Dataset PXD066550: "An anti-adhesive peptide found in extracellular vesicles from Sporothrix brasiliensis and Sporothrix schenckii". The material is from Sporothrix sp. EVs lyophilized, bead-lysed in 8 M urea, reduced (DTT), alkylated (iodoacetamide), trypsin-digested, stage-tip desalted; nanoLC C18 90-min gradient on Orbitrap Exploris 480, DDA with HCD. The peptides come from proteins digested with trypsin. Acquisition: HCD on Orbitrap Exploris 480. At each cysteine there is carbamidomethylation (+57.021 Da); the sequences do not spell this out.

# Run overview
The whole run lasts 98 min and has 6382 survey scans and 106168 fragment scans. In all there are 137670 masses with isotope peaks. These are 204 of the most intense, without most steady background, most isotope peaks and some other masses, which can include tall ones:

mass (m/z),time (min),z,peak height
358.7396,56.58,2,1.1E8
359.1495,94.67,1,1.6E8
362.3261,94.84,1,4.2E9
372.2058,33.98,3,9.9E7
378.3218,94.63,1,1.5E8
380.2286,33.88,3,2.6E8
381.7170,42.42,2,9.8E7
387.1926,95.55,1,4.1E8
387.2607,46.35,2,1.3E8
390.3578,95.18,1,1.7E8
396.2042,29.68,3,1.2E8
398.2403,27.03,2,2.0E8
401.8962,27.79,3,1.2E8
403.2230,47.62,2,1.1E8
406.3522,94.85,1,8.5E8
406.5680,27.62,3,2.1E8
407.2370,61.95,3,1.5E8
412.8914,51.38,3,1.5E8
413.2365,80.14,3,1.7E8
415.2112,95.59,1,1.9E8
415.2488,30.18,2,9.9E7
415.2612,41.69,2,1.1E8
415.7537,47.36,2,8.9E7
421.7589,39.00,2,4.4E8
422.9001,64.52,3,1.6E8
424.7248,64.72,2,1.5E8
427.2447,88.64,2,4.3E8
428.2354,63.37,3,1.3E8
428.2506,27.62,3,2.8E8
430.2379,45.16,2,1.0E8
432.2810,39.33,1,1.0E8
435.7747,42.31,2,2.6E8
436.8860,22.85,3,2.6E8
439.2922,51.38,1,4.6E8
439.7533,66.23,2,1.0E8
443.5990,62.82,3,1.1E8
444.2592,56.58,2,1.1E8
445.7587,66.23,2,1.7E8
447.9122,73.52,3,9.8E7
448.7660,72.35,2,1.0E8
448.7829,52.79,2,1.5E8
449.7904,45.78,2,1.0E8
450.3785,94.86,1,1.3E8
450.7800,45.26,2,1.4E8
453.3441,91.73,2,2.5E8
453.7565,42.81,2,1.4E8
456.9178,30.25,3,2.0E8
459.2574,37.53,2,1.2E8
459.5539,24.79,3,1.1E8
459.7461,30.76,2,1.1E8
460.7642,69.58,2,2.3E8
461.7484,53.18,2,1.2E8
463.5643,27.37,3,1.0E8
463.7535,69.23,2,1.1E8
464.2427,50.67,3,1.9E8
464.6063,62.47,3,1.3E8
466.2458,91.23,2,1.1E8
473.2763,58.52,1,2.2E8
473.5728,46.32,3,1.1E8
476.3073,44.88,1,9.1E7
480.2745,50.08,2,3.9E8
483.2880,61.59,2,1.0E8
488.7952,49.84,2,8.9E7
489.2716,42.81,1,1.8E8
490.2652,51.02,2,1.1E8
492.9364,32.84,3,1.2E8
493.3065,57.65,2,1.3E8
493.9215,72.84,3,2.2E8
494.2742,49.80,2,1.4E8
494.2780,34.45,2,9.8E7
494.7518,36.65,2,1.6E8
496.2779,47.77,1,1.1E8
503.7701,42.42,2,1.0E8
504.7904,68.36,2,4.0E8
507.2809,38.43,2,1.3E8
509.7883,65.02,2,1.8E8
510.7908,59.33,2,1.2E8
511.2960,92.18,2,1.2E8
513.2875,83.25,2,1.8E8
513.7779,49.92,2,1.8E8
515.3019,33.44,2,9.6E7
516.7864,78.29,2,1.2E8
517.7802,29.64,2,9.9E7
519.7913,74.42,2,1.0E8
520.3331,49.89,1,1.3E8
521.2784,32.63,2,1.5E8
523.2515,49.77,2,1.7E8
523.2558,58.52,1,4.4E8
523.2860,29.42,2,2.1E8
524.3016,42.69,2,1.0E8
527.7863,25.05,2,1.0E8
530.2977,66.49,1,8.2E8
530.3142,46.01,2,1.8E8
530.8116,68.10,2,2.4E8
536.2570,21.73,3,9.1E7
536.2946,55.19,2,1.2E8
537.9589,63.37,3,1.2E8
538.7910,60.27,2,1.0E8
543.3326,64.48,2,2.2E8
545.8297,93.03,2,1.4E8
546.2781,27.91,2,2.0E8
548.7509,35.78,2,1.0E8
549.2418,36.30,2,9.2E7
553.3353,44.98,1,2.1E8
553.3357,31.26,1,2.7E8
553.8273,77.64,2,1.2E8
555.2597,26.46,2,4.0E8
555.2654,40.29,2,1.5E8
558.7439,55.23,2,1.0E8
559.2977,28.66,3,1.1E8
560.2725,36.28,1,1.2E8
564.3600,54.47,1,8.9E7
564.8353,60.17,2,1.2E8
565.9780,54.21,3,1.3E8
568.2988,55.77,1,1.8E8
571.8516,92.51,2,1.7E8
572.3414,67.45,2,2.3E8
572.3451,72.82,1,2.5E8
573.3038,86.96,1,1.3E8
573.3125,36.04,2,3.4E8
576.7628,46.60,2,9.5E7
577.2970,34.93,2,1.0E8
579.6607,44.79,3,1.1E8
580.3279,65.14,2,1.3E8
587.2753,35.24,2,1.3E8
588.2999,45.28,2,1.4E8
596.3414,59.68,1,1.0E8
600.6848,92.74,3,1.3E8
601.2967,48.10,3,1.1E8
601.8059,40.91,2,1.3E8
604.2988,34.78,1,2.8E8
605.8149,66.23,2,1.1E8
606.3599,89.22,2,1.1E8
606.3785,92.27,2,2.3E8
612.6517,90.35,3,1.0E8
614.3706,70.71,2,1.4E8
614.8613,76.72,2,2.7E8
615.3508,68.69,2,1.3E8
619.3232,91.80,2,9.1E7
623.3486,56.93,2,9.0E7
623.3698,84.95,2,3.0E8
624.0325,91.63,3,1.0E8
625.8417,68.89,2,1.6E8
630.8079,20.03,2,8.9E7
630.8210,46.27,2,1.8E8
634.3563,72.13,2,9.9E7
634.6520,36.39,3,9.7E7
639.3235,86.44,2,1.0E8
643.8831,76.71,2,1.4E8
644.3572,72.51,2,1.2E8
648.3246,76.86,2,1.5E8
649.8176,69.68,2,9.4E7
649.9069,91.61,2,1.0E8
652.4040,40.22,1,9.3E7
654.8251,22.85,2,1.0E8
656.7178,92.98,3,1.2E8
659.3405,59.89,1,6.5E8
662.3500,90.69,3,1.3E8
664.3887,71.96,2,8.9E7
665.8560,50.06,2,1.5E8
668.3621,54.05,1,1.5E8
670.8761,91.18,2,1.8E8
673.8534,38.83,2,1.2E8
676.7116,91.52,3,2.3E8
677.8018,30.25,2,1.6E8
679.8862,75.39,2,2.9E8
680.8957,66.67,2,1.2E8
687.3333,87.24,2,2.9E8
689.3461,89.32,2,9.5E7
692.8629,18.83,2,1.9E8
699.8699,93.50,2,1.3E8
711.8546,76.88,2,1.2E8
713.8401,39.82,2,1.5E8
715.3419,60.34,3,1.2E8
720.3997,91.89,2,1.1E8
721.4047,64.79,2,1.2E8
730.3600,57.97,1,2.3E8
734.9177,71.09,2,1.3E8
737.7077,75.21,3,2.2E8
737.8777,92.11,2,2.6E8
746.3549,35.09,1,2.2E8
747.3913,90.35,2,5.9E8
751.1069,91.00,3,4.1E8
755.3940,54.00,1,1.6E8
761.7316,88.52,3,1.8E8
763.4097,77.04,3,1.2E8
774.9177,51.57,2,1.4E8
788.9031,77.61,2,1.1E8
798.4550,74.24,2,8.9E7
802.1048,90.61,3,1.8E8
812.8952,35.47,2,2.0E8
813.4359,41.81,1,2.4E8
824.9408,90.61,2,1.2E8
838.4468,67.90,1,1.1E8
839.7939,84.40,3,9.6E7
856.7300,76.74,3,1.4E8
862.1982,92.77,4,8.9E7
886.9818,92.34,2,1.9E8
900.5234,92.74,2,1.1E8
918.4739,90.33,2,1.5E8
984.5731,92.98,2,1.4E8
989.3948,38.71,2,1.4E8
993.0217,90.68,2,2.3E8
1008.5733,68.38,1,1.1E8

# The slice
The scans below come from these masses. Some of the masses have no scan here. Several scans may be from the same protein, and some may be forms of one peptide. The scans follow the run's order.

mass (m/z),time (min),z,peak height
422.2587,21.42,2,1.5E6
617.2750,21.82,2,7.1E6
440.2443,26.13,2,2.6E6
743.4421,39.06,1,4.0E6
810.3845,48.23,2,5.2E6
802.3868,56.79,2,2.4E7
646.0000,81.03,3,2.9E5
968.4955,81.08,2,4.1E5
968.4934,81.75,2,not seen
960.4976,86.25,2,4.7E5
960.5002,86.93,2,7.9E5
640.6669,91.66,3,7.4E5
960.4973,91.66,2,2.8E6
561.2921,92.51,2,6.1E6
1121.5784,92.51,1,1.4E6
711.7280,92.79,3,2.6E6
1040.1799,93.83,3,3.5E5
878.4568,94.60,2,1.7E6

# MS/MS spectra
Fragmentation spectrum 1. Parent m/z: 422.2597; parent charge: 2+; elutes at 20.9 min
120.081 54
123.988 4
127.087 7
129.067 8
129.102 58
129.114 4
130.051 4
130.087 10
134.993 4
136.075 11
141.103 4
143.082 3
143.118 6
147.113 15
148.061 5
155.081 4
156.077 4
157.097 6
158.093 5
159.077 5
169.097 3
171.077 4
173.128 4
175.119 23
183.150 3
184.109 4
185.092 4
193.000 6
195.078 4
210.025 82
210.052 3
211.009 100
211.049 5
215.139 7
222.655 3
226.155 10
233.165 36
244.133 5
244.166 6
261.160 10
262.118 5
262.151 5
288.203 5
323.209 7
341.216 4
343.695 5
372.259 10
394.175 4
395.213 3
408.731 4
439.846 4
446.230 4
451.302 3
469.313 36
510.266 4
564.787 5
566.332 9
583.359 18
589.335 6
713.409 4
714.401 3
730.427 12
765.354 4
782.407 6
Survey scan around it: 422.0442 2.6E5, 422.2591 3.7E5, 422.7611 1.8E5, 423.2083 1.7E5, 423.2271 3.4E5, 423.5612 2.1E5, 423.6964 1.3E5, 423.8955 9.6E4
Candidates, best first:
#1 LFNPPKK	98%
From: Adenylate kinase (ADK1, A0ABP0CF88, Sporothrix eucalyptigena)
Annotated peaks:
m/z 147.11: y1
m/z 372.26: y3
m/z 469.31: y4
m/z 583.36: y5
m/z 730.43: y6
m/z 261.16: b2
m/z 129.10: y1-H2O
m/z 130.09: y1-NH3
m/z 451.30: y4-H2O
m/z 566.33: y5-NH3
m/z 713.41: y6-NH3
m/z 233.17: a2
m/z 323.21: int PPK
m/z 120.08: Imm-F

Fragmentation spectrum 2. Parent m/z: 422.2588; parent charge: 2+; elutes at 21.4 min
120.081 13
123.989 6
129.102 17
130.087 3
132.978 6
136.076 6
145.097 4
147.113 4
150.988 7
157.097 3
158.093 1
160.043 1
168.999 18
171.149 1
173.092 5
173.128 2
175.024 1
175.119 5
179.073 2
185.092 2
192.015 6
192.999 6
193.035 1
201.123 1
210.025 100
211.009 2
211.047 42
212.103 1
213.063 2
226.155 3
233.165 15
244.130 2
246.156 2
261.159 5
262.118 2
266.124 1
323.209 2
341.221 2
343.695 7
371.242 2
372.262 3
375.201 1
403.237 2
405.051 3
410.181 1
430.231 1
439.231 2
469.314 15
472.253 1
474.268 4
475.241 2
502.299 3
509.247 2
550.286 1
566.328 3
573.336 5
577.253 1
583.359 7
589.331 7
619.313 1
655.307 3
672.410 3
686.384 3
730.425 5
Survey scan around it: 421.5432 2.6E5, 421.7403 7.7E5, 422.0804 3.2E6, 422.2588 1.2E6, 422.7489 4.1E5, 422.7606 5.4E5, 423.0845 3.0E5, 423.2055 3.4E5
The same precursor as scan 1. Shared peaks include scan 1's b2, y1, y3, y4, y5 and y6.
Candidates, best first:
#1 LFNPPKK	98%
From: Adenylate kinase (ADK1, A0ABP0CF88, Sporothrix eucalyptigena)
Annotated peaks:
m/z 147.11: y1
m/z 372.26: y3
m/z 469.31: y4
m/z 583.36: y5
m/z 730.43: y6
m/z 261.16: b2
m/z 375.20: b3
m/z 472.25: b4
m/z 129.10: y1-H2O
m/z 130.09: y1-NH3
m/z 566.33: y5-NH3
m/z 233.17: a2
m/z 120.08: Imm-F

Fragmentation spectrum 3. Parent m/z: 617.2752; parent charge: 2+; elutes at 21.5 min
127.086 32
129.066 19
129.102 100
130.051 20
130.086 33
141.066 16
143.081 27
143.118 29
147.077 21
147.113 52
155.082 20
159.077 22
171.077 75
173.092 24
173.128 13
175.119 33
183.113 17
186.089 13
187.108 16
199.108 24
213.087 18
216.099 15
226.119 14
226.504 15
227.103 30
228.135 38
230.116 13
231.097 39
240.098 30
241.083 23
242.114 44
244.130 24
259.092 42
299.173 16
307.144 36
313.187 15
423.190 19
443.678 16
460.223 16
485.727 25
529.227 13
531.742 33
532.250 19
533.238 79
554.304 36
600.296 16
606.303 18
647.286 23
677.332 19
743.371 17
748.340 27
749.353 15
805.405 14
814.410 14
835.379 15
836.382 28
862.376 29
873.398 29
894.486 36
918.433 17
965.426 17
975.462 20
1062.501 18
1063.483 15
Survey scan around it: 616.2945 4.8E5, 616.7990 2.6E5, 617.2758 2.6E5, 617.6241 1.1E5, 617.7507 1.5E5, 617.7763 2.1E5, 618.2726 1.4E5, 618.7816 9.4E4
Candidates, best first:
#1 EELNTNPECK	99%
From: Adenylate kinase (ADK1, A0ABP0CF88, Sporothrix eucalyptigena)
Annotated peaks:
m/z 147.11: y1
m/z 307.14: y2
m/z 533.24: y4
m/z 647.29: y5
m/z 748.34: y6
m/z 862.38: y7
m/z 975.46: y8
m/z 259.09: b2
m/z 129.10: y1-H2O
m/z 130.09: y1-NH3
m/z 241.08: b2-H2O
m/z 231.10: a2

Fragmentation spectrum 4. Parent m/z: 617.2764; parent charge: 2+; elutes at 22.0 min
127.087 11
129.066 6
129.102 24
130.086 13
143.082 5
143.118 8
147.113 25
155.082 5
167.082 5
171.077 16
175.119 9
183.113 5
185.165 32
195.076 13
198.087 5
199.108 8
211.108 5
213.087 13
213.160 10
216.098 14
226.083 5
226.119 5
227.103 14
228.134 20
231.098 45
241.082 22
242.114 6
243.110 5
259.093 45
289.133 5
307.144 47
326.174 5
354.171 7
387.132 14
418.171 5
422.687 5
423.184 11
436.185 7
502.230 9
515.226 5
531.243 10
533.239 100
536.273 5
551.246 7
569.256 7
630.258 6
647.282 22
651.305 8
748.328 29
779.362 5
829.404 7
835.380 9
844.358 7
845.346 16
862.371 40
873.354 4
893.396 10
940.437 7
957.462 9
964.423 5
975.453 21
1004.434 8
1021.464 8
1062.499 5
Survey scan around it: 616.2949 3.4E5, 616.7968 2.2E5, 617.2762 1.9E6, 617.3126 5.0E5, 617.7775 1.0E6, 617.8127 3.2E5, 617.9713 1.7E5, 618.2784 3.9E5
Same precursor as scan 3. The peaks in common include that scan's b2, y1, y2, y4, y5, y6, y7 and y8.
Candidates, best first:
#1 EELNTNPECK	99%
From: Adenylate kinase (ADK1, A0ABP0CF88, Sporothrix eucalyptigena)
Annotated peaks:
m/z 147.11: y1
m/z 307.14: y2
m/z 436.19: y3
m/z 533.24: y4
m/z 647.28: y5
m/z 748.33: y6
m/z 862.37: y7
m/z 975.45: y8
m/z 259.09: b2
m/z 129.10: y1-H2O
m/z 130.09: y1-NH3
m/z 289.13: y2-H2O
m/z 418.17: y3-H2O
m/z 515.23: y4-H2O
m/z 630.26: y5-NH3
m/z 844.36: y7-H2O
m/z 845.35: y7-NH3
m/z 422.69: y7-H2O++
m/z 241.08: b2-H2O
m/z 569.26: b5-H2O
m/z 231.10: a2
m/z 198.09: int NT-H2O
m/z 199.11: int PE-CO
m/z 216.10: int NT
m/z 227.10: int PE
m/z 228.13: int LN
m/z 387.13: int PEC

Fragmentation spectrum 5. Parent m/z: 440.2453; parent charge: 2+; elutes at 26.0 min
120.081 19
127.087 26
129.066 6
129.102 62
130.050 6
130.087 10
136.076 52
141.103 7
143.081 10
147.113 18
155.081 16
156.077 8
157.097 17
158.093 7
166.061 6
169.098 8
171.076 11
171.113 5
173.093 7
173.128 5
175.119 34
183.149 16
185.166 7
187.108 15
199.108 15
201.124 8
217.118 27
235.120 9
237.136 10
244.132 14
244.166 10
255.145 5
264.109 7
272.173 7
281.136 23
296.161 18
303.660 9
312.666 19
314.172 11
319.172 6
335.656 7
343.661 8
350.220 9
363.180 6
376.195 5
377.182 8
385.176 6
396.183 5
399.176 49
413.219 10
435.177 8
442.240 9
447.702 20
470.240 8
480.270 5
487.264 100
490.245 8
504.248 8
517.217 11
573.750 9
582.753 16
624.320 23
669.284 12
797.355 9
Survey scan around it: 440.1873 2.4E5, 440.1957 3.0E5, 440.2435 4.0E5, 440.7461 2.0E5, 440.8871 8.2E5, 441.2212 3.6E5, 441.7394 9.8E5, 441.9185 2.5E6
Candidates, best first:
#1 [Carbamyl]-LVHPASGR	90%
From: Adenylate kinase (ADK1, A0ABP0CF88, Sporothrix eucalyptigena)
Annotated peaks:
m/z 175.12: y1
m/z 319.17: y3
m/z 487.26: y5
m/z 244.13: y5++
m/z 624.32: y6
m/z 312.67: y6++
m/z 157.10: b1
m/z 158.09: y1-NH3
m/z 470.24: y5-NH3
m/z 303.66: y6-H2O++
m/z 129.10: a1

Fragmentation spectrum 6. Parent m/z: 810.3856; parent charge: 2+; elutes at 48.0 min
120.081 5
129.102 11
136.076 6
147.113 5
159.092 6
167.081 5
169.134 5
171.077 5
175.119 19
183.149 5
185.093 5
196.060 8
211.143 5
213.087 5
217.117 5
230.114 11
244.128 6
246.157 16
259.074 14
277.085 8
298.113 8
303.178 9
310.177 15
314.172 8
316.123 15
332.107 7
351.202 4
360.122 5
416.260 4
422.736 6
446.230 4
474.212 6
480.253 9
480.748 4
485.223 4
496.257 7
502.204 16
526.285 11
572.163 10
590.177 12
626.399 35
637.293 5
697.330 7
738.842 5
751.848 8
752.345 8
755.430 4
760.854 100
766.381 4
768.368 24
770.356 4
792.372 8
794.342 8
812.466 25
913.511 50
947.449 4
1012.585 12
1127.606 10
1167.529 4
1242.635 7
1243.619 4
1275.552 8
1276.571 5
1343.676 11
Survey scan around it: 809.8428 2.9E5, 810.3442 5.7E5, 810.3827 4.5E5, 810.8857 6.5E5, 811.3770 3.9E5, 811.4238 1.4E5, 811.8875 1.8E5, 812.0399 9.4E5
Candidates, best first: not identified

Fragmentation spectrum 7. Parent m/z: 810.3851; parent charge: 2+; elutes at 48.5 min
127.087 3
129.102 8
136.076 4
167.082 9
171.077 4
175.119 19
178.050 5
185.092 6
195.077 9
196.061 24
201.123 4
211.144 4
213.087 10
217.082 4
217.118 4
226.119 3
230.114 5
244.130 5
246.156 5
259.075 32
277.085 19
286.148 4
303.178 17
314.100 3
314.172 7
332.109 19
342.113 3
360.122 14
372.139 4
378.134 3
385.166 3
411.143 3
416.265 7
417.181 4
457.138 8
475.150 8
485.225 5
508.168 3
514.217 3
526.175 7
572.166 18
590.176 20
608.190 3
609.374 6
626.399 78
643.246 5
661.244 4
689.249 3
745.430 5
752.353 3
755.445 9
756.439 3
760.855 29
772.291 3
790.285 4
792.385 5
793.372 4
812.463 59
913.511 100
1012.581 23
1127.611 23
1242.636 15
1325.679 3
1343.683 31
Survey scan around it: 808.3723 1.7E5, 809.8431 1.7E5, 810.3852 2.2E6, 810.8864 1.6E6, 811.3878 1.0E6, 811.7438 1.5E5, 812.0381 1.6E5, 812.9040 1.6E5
Candidates, best first: none found

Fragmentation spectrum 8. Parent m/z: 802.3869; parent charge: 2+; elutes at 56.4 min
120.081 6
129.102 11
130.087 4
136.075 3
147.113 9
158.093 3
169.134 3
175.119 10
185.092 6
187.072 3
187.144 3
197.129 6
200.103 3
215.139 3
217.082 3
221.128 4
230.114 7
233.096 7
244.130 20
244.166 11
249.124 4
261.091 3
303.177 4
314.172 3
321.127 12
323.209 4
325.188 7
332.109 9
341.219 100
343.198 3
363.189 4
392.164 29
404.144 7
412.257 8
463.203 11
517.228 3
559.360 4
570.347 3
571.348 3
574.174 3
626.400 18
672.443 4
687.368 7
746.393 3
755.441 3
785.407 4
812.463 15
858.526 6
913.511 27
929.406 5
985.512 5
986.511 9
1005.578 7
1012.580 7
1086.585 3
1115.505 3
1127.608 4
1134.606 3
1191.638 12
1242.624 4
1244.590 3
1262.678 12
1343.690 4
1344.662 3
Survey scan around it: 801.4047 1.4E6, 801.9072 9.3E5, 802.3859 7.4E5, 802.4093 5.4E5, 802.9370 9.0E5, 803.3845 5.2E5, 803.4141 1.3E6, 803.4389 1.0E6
Candidates, best first: unidentified

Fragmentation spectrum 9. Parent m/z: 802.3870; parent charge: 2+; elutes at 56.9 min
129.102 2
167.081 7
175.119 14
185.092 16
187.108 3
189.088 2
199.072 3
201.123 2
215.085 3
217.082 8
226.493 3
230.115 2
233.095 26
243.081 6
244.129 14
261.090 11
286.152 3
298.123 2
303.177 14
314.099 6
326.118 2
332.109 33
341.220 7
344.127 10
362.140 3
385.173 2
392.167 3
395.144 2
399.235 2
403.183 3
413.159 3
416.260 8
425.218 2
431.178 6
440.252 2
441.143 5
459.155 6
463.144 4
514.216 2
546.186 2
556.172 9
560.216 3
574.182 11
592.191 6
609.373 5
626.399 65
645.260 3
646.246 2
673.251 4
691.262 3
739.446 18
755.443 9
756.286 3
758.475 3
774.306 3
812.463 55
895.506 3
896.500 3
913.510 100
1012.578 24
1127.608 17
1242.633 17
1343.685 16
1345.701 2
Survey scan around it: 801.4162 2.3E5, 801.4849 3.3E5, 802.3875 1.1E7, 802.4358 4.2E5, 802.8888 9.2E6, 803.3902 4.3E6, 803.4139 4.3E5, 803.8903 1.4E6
Candidates, best first: unidentified

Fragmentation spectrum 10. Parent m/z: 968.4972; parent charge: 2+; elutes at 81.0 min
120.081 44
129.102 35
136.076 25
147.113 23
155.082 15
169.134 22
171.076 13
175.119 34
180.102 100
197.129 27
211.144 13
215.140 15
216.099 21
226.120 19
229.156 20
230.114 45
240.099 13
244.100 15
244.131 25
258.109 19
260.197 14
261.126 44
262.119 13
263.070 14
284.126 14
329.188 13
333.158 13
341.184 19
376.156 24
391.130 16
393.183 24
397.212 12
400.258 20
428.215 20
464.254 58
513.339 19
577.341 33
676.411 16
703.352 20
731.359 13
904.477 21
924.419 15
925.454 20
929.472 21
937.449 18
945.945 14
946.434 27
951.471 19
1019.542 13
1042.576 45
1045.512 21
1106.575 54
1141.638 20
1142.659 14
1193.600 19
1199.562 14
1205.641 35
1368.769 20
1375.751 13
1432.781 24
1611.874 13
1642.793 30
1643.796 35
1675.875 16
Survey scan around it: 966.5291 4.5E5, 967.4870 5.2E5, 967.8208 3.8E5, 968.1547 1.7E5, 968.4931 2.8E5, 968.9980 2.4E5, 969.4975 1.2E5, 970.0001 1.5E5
Candidates, best first:
#1 IM[Oxidation]DQGGLVSDDIVIGM[Oxidation]IK	99%
From: Adenylate kinase (ADK1, A0ABP0CF88, Sporothrix eucalyptigena)
Annotated peaks:
m/z 147.11: y1
m/z 260.20: y2
m/z 464.25: y4
m/z 577.34: y5
m/z 676.41: y6
m/z 1019.54: y9
m/z 1106.58: y10
m/z 1205.64: y11
m/z 1375.75: y13
m/z 1432.78: y14
m/z 1675.88: y16
m/z 261.13: b2
m/z 376.16: b3
m/z 129.10: y1-H2O
m/z 400.26: y4-CH4SO
m/z 513.34: y5-CH4SO
m/z 1042.58: y10-CH4SO
m/z 1368.77: y14-CH4SO
m/z 197.13: b2-CH4SO
m/z 391.13: int M[Oxidation]DQ

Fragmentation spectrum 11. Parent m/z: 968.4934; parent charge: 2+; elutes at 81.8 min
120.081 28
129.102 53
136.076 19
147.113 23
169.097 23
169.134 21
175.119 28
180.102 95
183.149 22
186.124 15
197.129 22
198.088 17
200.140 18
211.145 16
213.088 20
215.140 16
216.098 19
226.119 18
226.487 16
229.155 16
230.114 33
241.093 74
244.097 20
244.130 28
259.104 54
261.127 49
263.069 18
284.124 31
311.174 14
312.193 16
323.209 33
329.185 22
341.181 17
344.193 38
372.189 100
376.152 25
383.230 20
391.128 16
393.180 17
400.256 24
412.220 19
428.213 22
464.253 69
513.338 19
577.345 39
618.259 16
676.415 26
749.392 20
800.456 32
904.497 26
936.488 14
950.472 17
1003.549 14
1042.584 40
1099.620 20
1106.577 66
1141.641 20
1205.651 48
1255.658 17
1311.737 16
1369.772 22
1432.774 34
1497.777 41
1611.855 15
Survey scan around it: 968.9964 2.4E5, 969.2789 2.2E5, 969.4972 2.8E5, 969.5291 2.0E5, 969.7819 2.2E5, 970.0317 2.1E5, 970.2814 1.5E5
Same precursor as scan 10. Recurring here: scan 10's b3, y1, y4, y5, y6, y10, y11 and y14.
Candidates, best first:
#1 IM[Oxidation]DQGGLVSDDIVIGM[Oxidation]IK	99%
From: Adenylate kinase (ADK1, A0ABP0CF88, Sporothrix eucalyptigena)
Annotated peaks:
m/z 147.11: y1
m/z 464.25: y4
m/z 577.35: y5
m/z 676.42: y6
m/z 1106.58: y10
m/z 1205.65: y11
m/z 1432.77: y14
m/z 261.13: b2
m/z 376.15: b3
m/z 618.26: b6
m/z 129.10: y1-H2O
m/z 400.26: y4-CH4SO
m/z 513.34: y5-CH4SO
m/z 1042.58: y10-CH4SO
m/z 1141.64: y11-CH4SO
m/z 1611.86: y16-CH4SO
m/z 197.13: b2-CH4SO
m/z 936.49: prec-CH4SO++
m/z 391.13: int M[Oxidation]DQ

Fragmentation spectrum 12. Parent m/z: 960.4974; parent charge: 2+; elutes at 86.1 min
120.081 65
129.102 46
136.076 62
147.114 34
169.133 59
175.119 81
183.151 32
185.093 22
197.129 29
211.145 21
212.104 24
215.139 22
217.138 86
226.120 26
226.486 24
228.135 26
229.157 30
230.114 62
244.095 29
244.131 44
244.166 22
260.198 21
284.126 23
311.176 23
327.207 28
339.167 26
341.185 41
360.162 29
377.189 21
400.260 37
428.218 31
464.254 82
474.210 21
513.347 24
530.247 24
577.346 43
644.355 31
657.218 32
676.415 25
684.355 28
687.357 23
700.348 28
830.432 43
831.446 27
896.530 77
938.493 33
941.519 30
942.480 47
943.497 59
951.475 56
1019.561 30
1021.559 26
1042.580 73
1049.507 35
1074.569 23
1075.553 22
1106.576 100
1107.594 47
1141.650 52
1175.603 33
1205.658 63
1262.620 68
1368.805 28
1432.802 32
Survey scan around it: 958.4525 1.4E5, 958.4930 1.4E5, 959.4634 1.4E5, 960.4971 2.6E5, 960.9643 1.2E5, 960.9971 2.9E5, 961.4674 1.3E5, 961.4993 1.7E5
Compared with scan 11, this peptide measures about 15.99 Da lighter. The peaks in common include that scan's y1, y4, y5, y6, y10, y11 and y14. Shifted by that mass: scan 11's b3 to 360.16.
Candidates, best first:
#1 IMDQGGLVSDDIVIGM[Oxidation]IK	99%
From: Adenylate kinase (ADK1, A0ABP0CF88, Sporothrix eucalyptigena)
Annotated peaks:
m/z 147.11: y1
m/z 260.20: y2
m/z 464.25: y4
m/z 577.35: y5
m/z 676.42: y6
m/z 1019.56: y9
m/z 1106.58: y10
m/z 1205.66: y11
m/z 1432.80: y14
m/z 360.16: b3
m/z 129.10: y1-H2O
m/z 400.26: y4-CH4SO
m/z 513.35: y5-CH4SO
m/z 217.14: a2
m/z 951.48: prec-H2O++
m/z 228.14: int GGL
m/z 327.21: int GGLV

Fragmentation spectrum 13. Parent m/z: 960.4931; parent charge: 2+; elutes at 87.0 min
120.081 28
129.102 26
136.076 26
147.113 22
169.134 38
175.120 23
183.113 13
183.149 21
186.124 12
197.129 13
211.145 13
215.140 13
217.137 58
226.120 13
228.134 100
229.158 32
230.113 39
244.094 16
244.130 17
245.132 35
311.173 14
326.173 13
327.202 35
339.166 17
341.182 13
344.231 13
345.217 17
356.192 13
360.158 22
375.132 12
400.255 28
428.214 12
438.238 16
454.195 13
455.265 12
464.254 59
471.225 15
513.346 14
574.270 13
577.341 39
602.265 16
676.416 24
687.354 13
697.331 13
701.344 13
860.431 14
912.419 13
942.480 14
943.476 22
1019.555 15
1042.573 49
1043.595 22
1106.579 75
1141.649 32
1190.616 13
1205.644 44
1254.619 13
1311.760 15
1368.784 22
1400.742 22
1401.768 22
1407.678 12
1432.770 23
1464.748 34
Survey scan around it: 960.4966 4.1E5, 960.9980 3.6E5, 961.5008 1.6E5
The same precursor as scan 12. The peaks in common include scan 12's b3, y1, y4, y5, y6, y9, y10 and y11.
Candidates, best first:
#1 IMDQGGLVSDDIVIGM[Oxidation]IK	99%
From: Adenylate kinase (ADK1, A0ABP0CF88, Sporothrix eucalyptigena)
Annotated peaks:
m/z 147.11: y1
m/z 464.25: y4
m/z 577.34: y5
m/z 676.42: y6
m/z 1019.56: y9
m/z 1106.58: y10
m/z 1205.64: y11
m/z 1432.77: y14
m/z 245.13: b2
m/z 360.16: b3
m/z 602.27: b6
m/z 129.10: y1-H2O
m/z 400.26: y4-CH4SO
m/z 1042.57: y10-CH4SO
m/z 1141.65: y11-CH4SO
m/z 1311.76: y13-CH4SO
m/z 1368.78: y14-CH4SO
m/z 697.33: b7-H2O
m/z 217.14: a2
m/z 574.27: a6
m/z 228.13: int GGL
m/z 327.20: int GGLV
m/z 356.19: int QGGL
m/z 375.13: int MDQ

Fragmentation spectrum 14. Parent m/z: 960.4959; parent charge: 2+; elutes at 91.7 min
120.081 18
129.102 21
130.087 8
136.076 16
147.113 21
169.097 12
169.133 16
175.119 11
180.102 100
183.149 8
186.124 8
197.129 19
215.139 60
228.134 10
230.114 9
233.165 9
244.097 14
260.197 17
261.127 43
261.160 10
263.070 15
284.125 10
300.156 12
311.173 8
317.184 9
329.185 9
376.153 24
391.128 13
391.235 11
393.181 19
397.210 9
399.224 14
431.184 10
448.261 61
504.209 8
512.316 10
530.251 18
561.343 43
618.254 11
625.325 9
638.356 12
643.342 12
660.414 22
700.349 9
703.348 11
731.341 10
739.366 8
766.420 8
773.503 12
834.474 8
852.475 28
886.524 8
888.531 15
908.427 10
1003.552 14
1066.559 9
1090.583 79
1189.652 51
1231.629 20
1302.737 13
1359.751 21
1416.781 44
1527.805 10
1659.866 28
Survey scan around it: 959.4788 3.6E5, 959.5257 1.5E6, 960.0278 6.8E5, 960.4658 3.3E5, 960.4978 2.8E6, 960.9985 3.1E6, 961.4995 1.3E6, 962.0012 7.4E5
Relative to scan 11, the neutral mass is about 15.99 Da lighter. Shared peaks include that scan's b2, b3, b6 and y1. Shifted by that mass: that scan's y4 to 448.26, y5 to 561.34, y6 to 660.41, y10 to 1090.58, y11 to 1189.65.
Candidates, best first:
#1 IM[Oxidation]DQGGLVSDDIVIGMIK	99%
From: Adenylate kinase (ADK1, A0ABP0CF88, Sporothrix eucalyptigena)
Annotated peaks:
m/z 147.11: y1
m/z 260.20: y2
m/z 391.24: y3
m/z 448.26: y4
m/z 561.34: y5
m/z 660.41: y6
m/z 773.50: y7
m/z 888.53: y8
m/z 1003.55: y9
m/z 1090.58: y10
m/z 1189.65: y11
m/z 1302.74: y12
m/z 1359.75: y13
m/z 1416.78: y14
m/z 1659.87: y16
m/z 261.13: b2
m/z 376.15: b3
m/z 504.21: b4
m/z 618.25: b6
m/z 731.34: b7
m/z 129.10: y1-H2O
m/z 130.09: y1-NH3
m/z 1527.81: y15-NH3
m/z 197.13: b2-CH4SO
m/z 703.35: a7
m/z 228.13: int GGL
m/z 263.07: int M[Oxidation]D
m/z 391.13: int M[Oxidation]DQ

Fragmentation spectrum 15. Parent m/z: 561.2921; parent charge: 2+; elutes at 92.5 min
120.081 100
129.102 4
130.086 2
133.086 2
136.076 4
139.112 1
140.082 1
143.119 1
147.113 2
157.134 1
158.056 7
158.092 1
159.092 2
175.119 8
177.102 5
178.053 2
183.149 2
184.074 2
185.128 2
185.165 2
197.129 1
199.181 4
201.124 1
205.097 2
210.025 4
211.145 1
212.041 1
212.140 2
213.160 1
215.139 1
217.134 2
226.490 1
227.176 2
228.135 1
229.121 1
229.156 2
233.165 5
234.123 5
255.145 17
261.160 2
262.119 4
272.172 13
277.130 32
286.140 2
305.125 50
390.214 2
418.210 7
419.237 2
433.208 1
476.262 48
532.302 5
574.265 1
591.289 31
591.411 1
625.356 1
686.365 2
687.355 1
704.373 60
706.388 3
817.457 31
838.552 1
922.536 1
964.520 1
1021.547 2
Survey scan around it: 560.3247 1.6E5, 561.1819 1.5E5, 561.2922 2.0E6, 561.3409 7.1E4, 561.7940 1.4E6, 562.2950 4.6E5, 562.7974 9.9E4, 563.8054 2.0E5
Candidates, best first:
#1 [Carbamyl]-GGFILDGFPR	90%
From: Adenylate kinase (ADK1, A0ABP0CF88, Sporothrix eucalyptigena)
Annotated peaks:
m/z 175.12: y1
m/z 272.17: y2
m/z 419.24: y3
m/z 476.26: y4
m/z 591.29: y5
m/z 704.37: y6
m/z 817.46: y7
m/z 964.52: y8
m/z 1021.55: y9
m/z 158.06: b2
m/z 305.13: b3
m/z 418.21: b4
m/z 158.09: y1-NH3
m/z 255.15: y2-NH3
m/z 574.27: y5-NH3
m/z 686.37: y6-H2O
m/z 277.13: a3
m/z 390.21: a4
m/z 177.10: int GF-CO
m/z 199.18: int IL-CO
m/z 201.12: int LD-CO
m/z 205.10: int GF
m/z 227.18: int IL
m/z 229.12: int LD
m/z 233.17: int FI-CO
m/z 261.16: int FI
m/z 286.14: int LDG
m/z 433.21: int LDGF
m/z 120.08: Imm-F

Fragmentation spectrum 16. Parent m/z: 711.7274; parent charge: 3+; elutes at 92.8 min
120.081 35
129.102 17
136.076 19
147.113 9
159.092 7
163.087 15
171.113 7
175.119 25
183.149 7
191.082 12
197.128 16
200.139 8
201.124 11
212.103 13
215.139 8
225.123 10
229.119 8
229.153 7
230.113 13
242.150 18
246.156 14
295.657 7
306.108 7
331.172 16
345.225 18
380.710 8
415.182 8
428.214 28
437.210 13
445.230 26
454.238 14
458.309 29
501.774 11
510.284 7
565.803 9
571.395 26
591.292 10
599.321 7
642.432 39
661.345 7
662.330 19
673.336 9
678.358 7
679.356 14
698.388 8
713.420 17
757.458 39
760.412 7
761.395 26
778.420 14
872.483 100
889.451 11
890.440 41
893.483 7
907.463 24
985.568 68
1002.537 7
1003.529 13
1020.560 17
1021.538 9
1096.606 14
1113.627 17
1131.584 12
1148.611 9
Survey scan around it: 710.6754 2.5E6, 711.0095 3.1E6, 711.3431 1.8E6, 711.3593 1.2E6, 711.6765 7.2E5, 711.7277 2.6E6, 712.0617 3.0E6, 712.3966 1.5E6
Candidates, best first:
#1 QTLQHAVELQIDDALLVAR	99%
From: Adenylate kinase (ADK1, A0ABP0CF88, Sporothrix eucalyptigena)
Annotated peaks:
m/z 175.12: y1
m/z 246.16: y2
m/z 345.23: y3
m/z 458.31: y4
m/z 571.40: y5
m/z 642.43: y6
m/z 757.46: y7
m/z 872.48: y8
m/z 985.57: y9
m/z 1113.63: y10
m/z 230.11: b2
m/z 679.36: b6
m/z 778.42: b7
m/z 907.46: b8
m/z 454.24: b8++
m/z 1020.56: b9
m/z 1148.61: b10
m/z 1096.61: y10-NH3
m/z 212.10: b2-H2O
m/z 591.29: b5-NH3
m/z 295.66: b5-H2O++
m/z 661.35: b6-H2O
m/z 662.33: b6-NH3
m/z 331.17: b6-H2O++
m/z 760.41: b7-H2O
m/z 761.40: b7-NH3
m/z 380.71: b7-H2O++
m/z 889.45: b8-H2O
m/z 890.44: b8-NH3
m/z 445.23: b8-H2O++
m/z 1002.54: b9-H2O
m/z 1003.53: b9-NH3
m/z 501.77: b9-H2O++
m/z 1131.58: b10-NH3
m/z 565.80: b10-H2O++
m/z 171.11: int AV
m/z 197.13: int TL-H2O
m/z 201.12: int VE-CO
m/z 215.14: int TL
m/z 229.12: int VE
m/z 242.15: int LQ
m/z 415.18: int IDDA

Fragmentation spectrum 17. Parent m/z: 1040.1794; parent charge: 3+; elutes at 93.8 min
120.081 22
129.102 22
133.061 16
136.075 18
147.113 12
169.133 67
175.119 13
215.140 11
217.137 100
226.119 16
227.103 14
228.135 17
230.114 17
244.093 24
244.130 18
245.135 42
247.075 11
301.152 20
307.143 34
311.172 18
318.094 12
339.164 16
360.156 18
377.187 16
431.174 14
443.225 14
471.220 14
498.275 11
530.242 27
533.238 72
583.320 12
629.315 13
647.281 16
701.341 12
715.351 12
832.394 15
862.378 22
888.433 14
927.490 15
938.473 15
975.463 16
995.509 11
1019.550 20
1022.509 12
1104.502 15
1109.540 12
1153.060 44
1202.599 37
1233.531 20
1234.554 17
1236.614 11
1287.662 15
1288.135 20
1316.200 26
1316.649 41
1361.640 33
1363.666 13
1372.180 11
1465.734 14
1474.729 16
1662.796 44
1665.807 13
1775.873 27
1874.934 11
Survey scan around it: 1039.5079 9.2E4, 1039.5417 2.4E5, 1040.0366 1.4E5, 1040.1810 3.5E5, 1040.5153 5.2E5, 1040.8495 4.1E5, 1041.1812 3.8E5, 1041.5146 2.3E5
Relative to scan 4, this peptide measures about 1884.98 Da heavier. Recurring here: scan 4's y1, y2, y4, y5, y7 and y8.
Candidates, best first:
#1 IMDQGGLVSDDIVIGMIKEELNTNPECK	99%
From: Adenylate kinase (ADK1, A0ABP0CF88, Sporothrix eucalyptigena)
Annotated peaks:
m/z 147.11: y1
m/z 307.14: y2
m/z 533.24: y4
m/z 647.28: y5
m/z 862.38: y7
m/z 975.46: y8
m/z 1104.50: y9
m/z 1233.53: y10
m/z 1361.64: y11
m/z 1474.73: y12
m/z 1662.80: y14
m/z 1775.87: y15
m/z 888.43: y15++
m/z 1874.93: y16
m/z 1109.54: y19++
m/z 1153.06: y20++
m/z 1202.60: y21++
m/z 1287.66: y23++
m/z 245.14: b2
m/z 360.16: b3
m/z 715.35: b7
m/z 1236.61: b23++
m/z 129.10: y1-H2O
m/z 217.14: a2
m/z 227.10: int PE
m/z 228.14: int LN
m/z 244.09: int DQ
m/z 247.08: int MD
m/z 318.09: int SDD
m/z 443.23: int LNTN

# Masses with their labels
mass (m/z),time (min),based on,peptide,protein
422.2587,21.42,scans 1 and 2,LFNPPKK,ADK1
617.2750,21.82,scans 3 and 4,EELNTNPECK,ADK1
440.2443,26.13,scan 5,[Carbamyl]-LVHPASGR,ADK1
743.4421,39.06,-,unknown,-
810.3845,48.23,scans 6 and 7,unknown,-
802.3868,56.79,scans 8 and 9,unknown,-
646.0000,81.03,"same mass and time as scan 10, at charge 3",IM[Oxidation]DQGGLVSDDIVIGM[Oxidation]IK,ADK1
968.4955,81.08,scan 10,IM[Oxidation]DQGGLVSDDIVIGM[Oxidation]IK,ADK1
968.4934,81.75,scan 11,IM[Oxidation]DQGGLVSDDIVIGM[Oxidation]IK,ADK1
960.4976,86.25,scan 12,IMDQGGLVSDDIVIGM[Oxidation]IK,ADK1
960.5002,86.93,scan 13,IMDQGGLVSDDIVIGM[Oxidation]IK,ADK1
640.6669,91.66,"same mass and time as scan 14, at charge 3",IM[Oxidation]DQGGLVSDDIVIGMIK,ADK1
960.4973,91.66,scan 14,IM[Oxidation]DQGGLVSDDIVIGMIK,ADK1
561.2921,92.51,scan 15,[Carbamyl]-GGFILDGFPR,ADK1
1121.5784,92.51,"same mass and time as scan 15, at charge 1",[Carbamyl]-GGFILDGFPR,ADK1
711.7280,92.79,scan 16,QTLQHAVELQIDDALLVAR,ADK1
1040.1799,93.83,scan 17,IMDQGGLVSDDIVIGMIKEELNTNPECK,ADK1
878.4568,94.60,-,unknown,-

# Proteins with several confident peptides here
- Scans 1, 2, 3, 4, 5, 10, 11, 12, 13, 14, 15, 16 and 17: 7 peptides of Adenylate kinase (ADK1, A0ABP0CF88, Sporothrix eucalyptigena). These scans cover residues 93-130, 147-165, 170-177 and 182-188 of its 274 residues.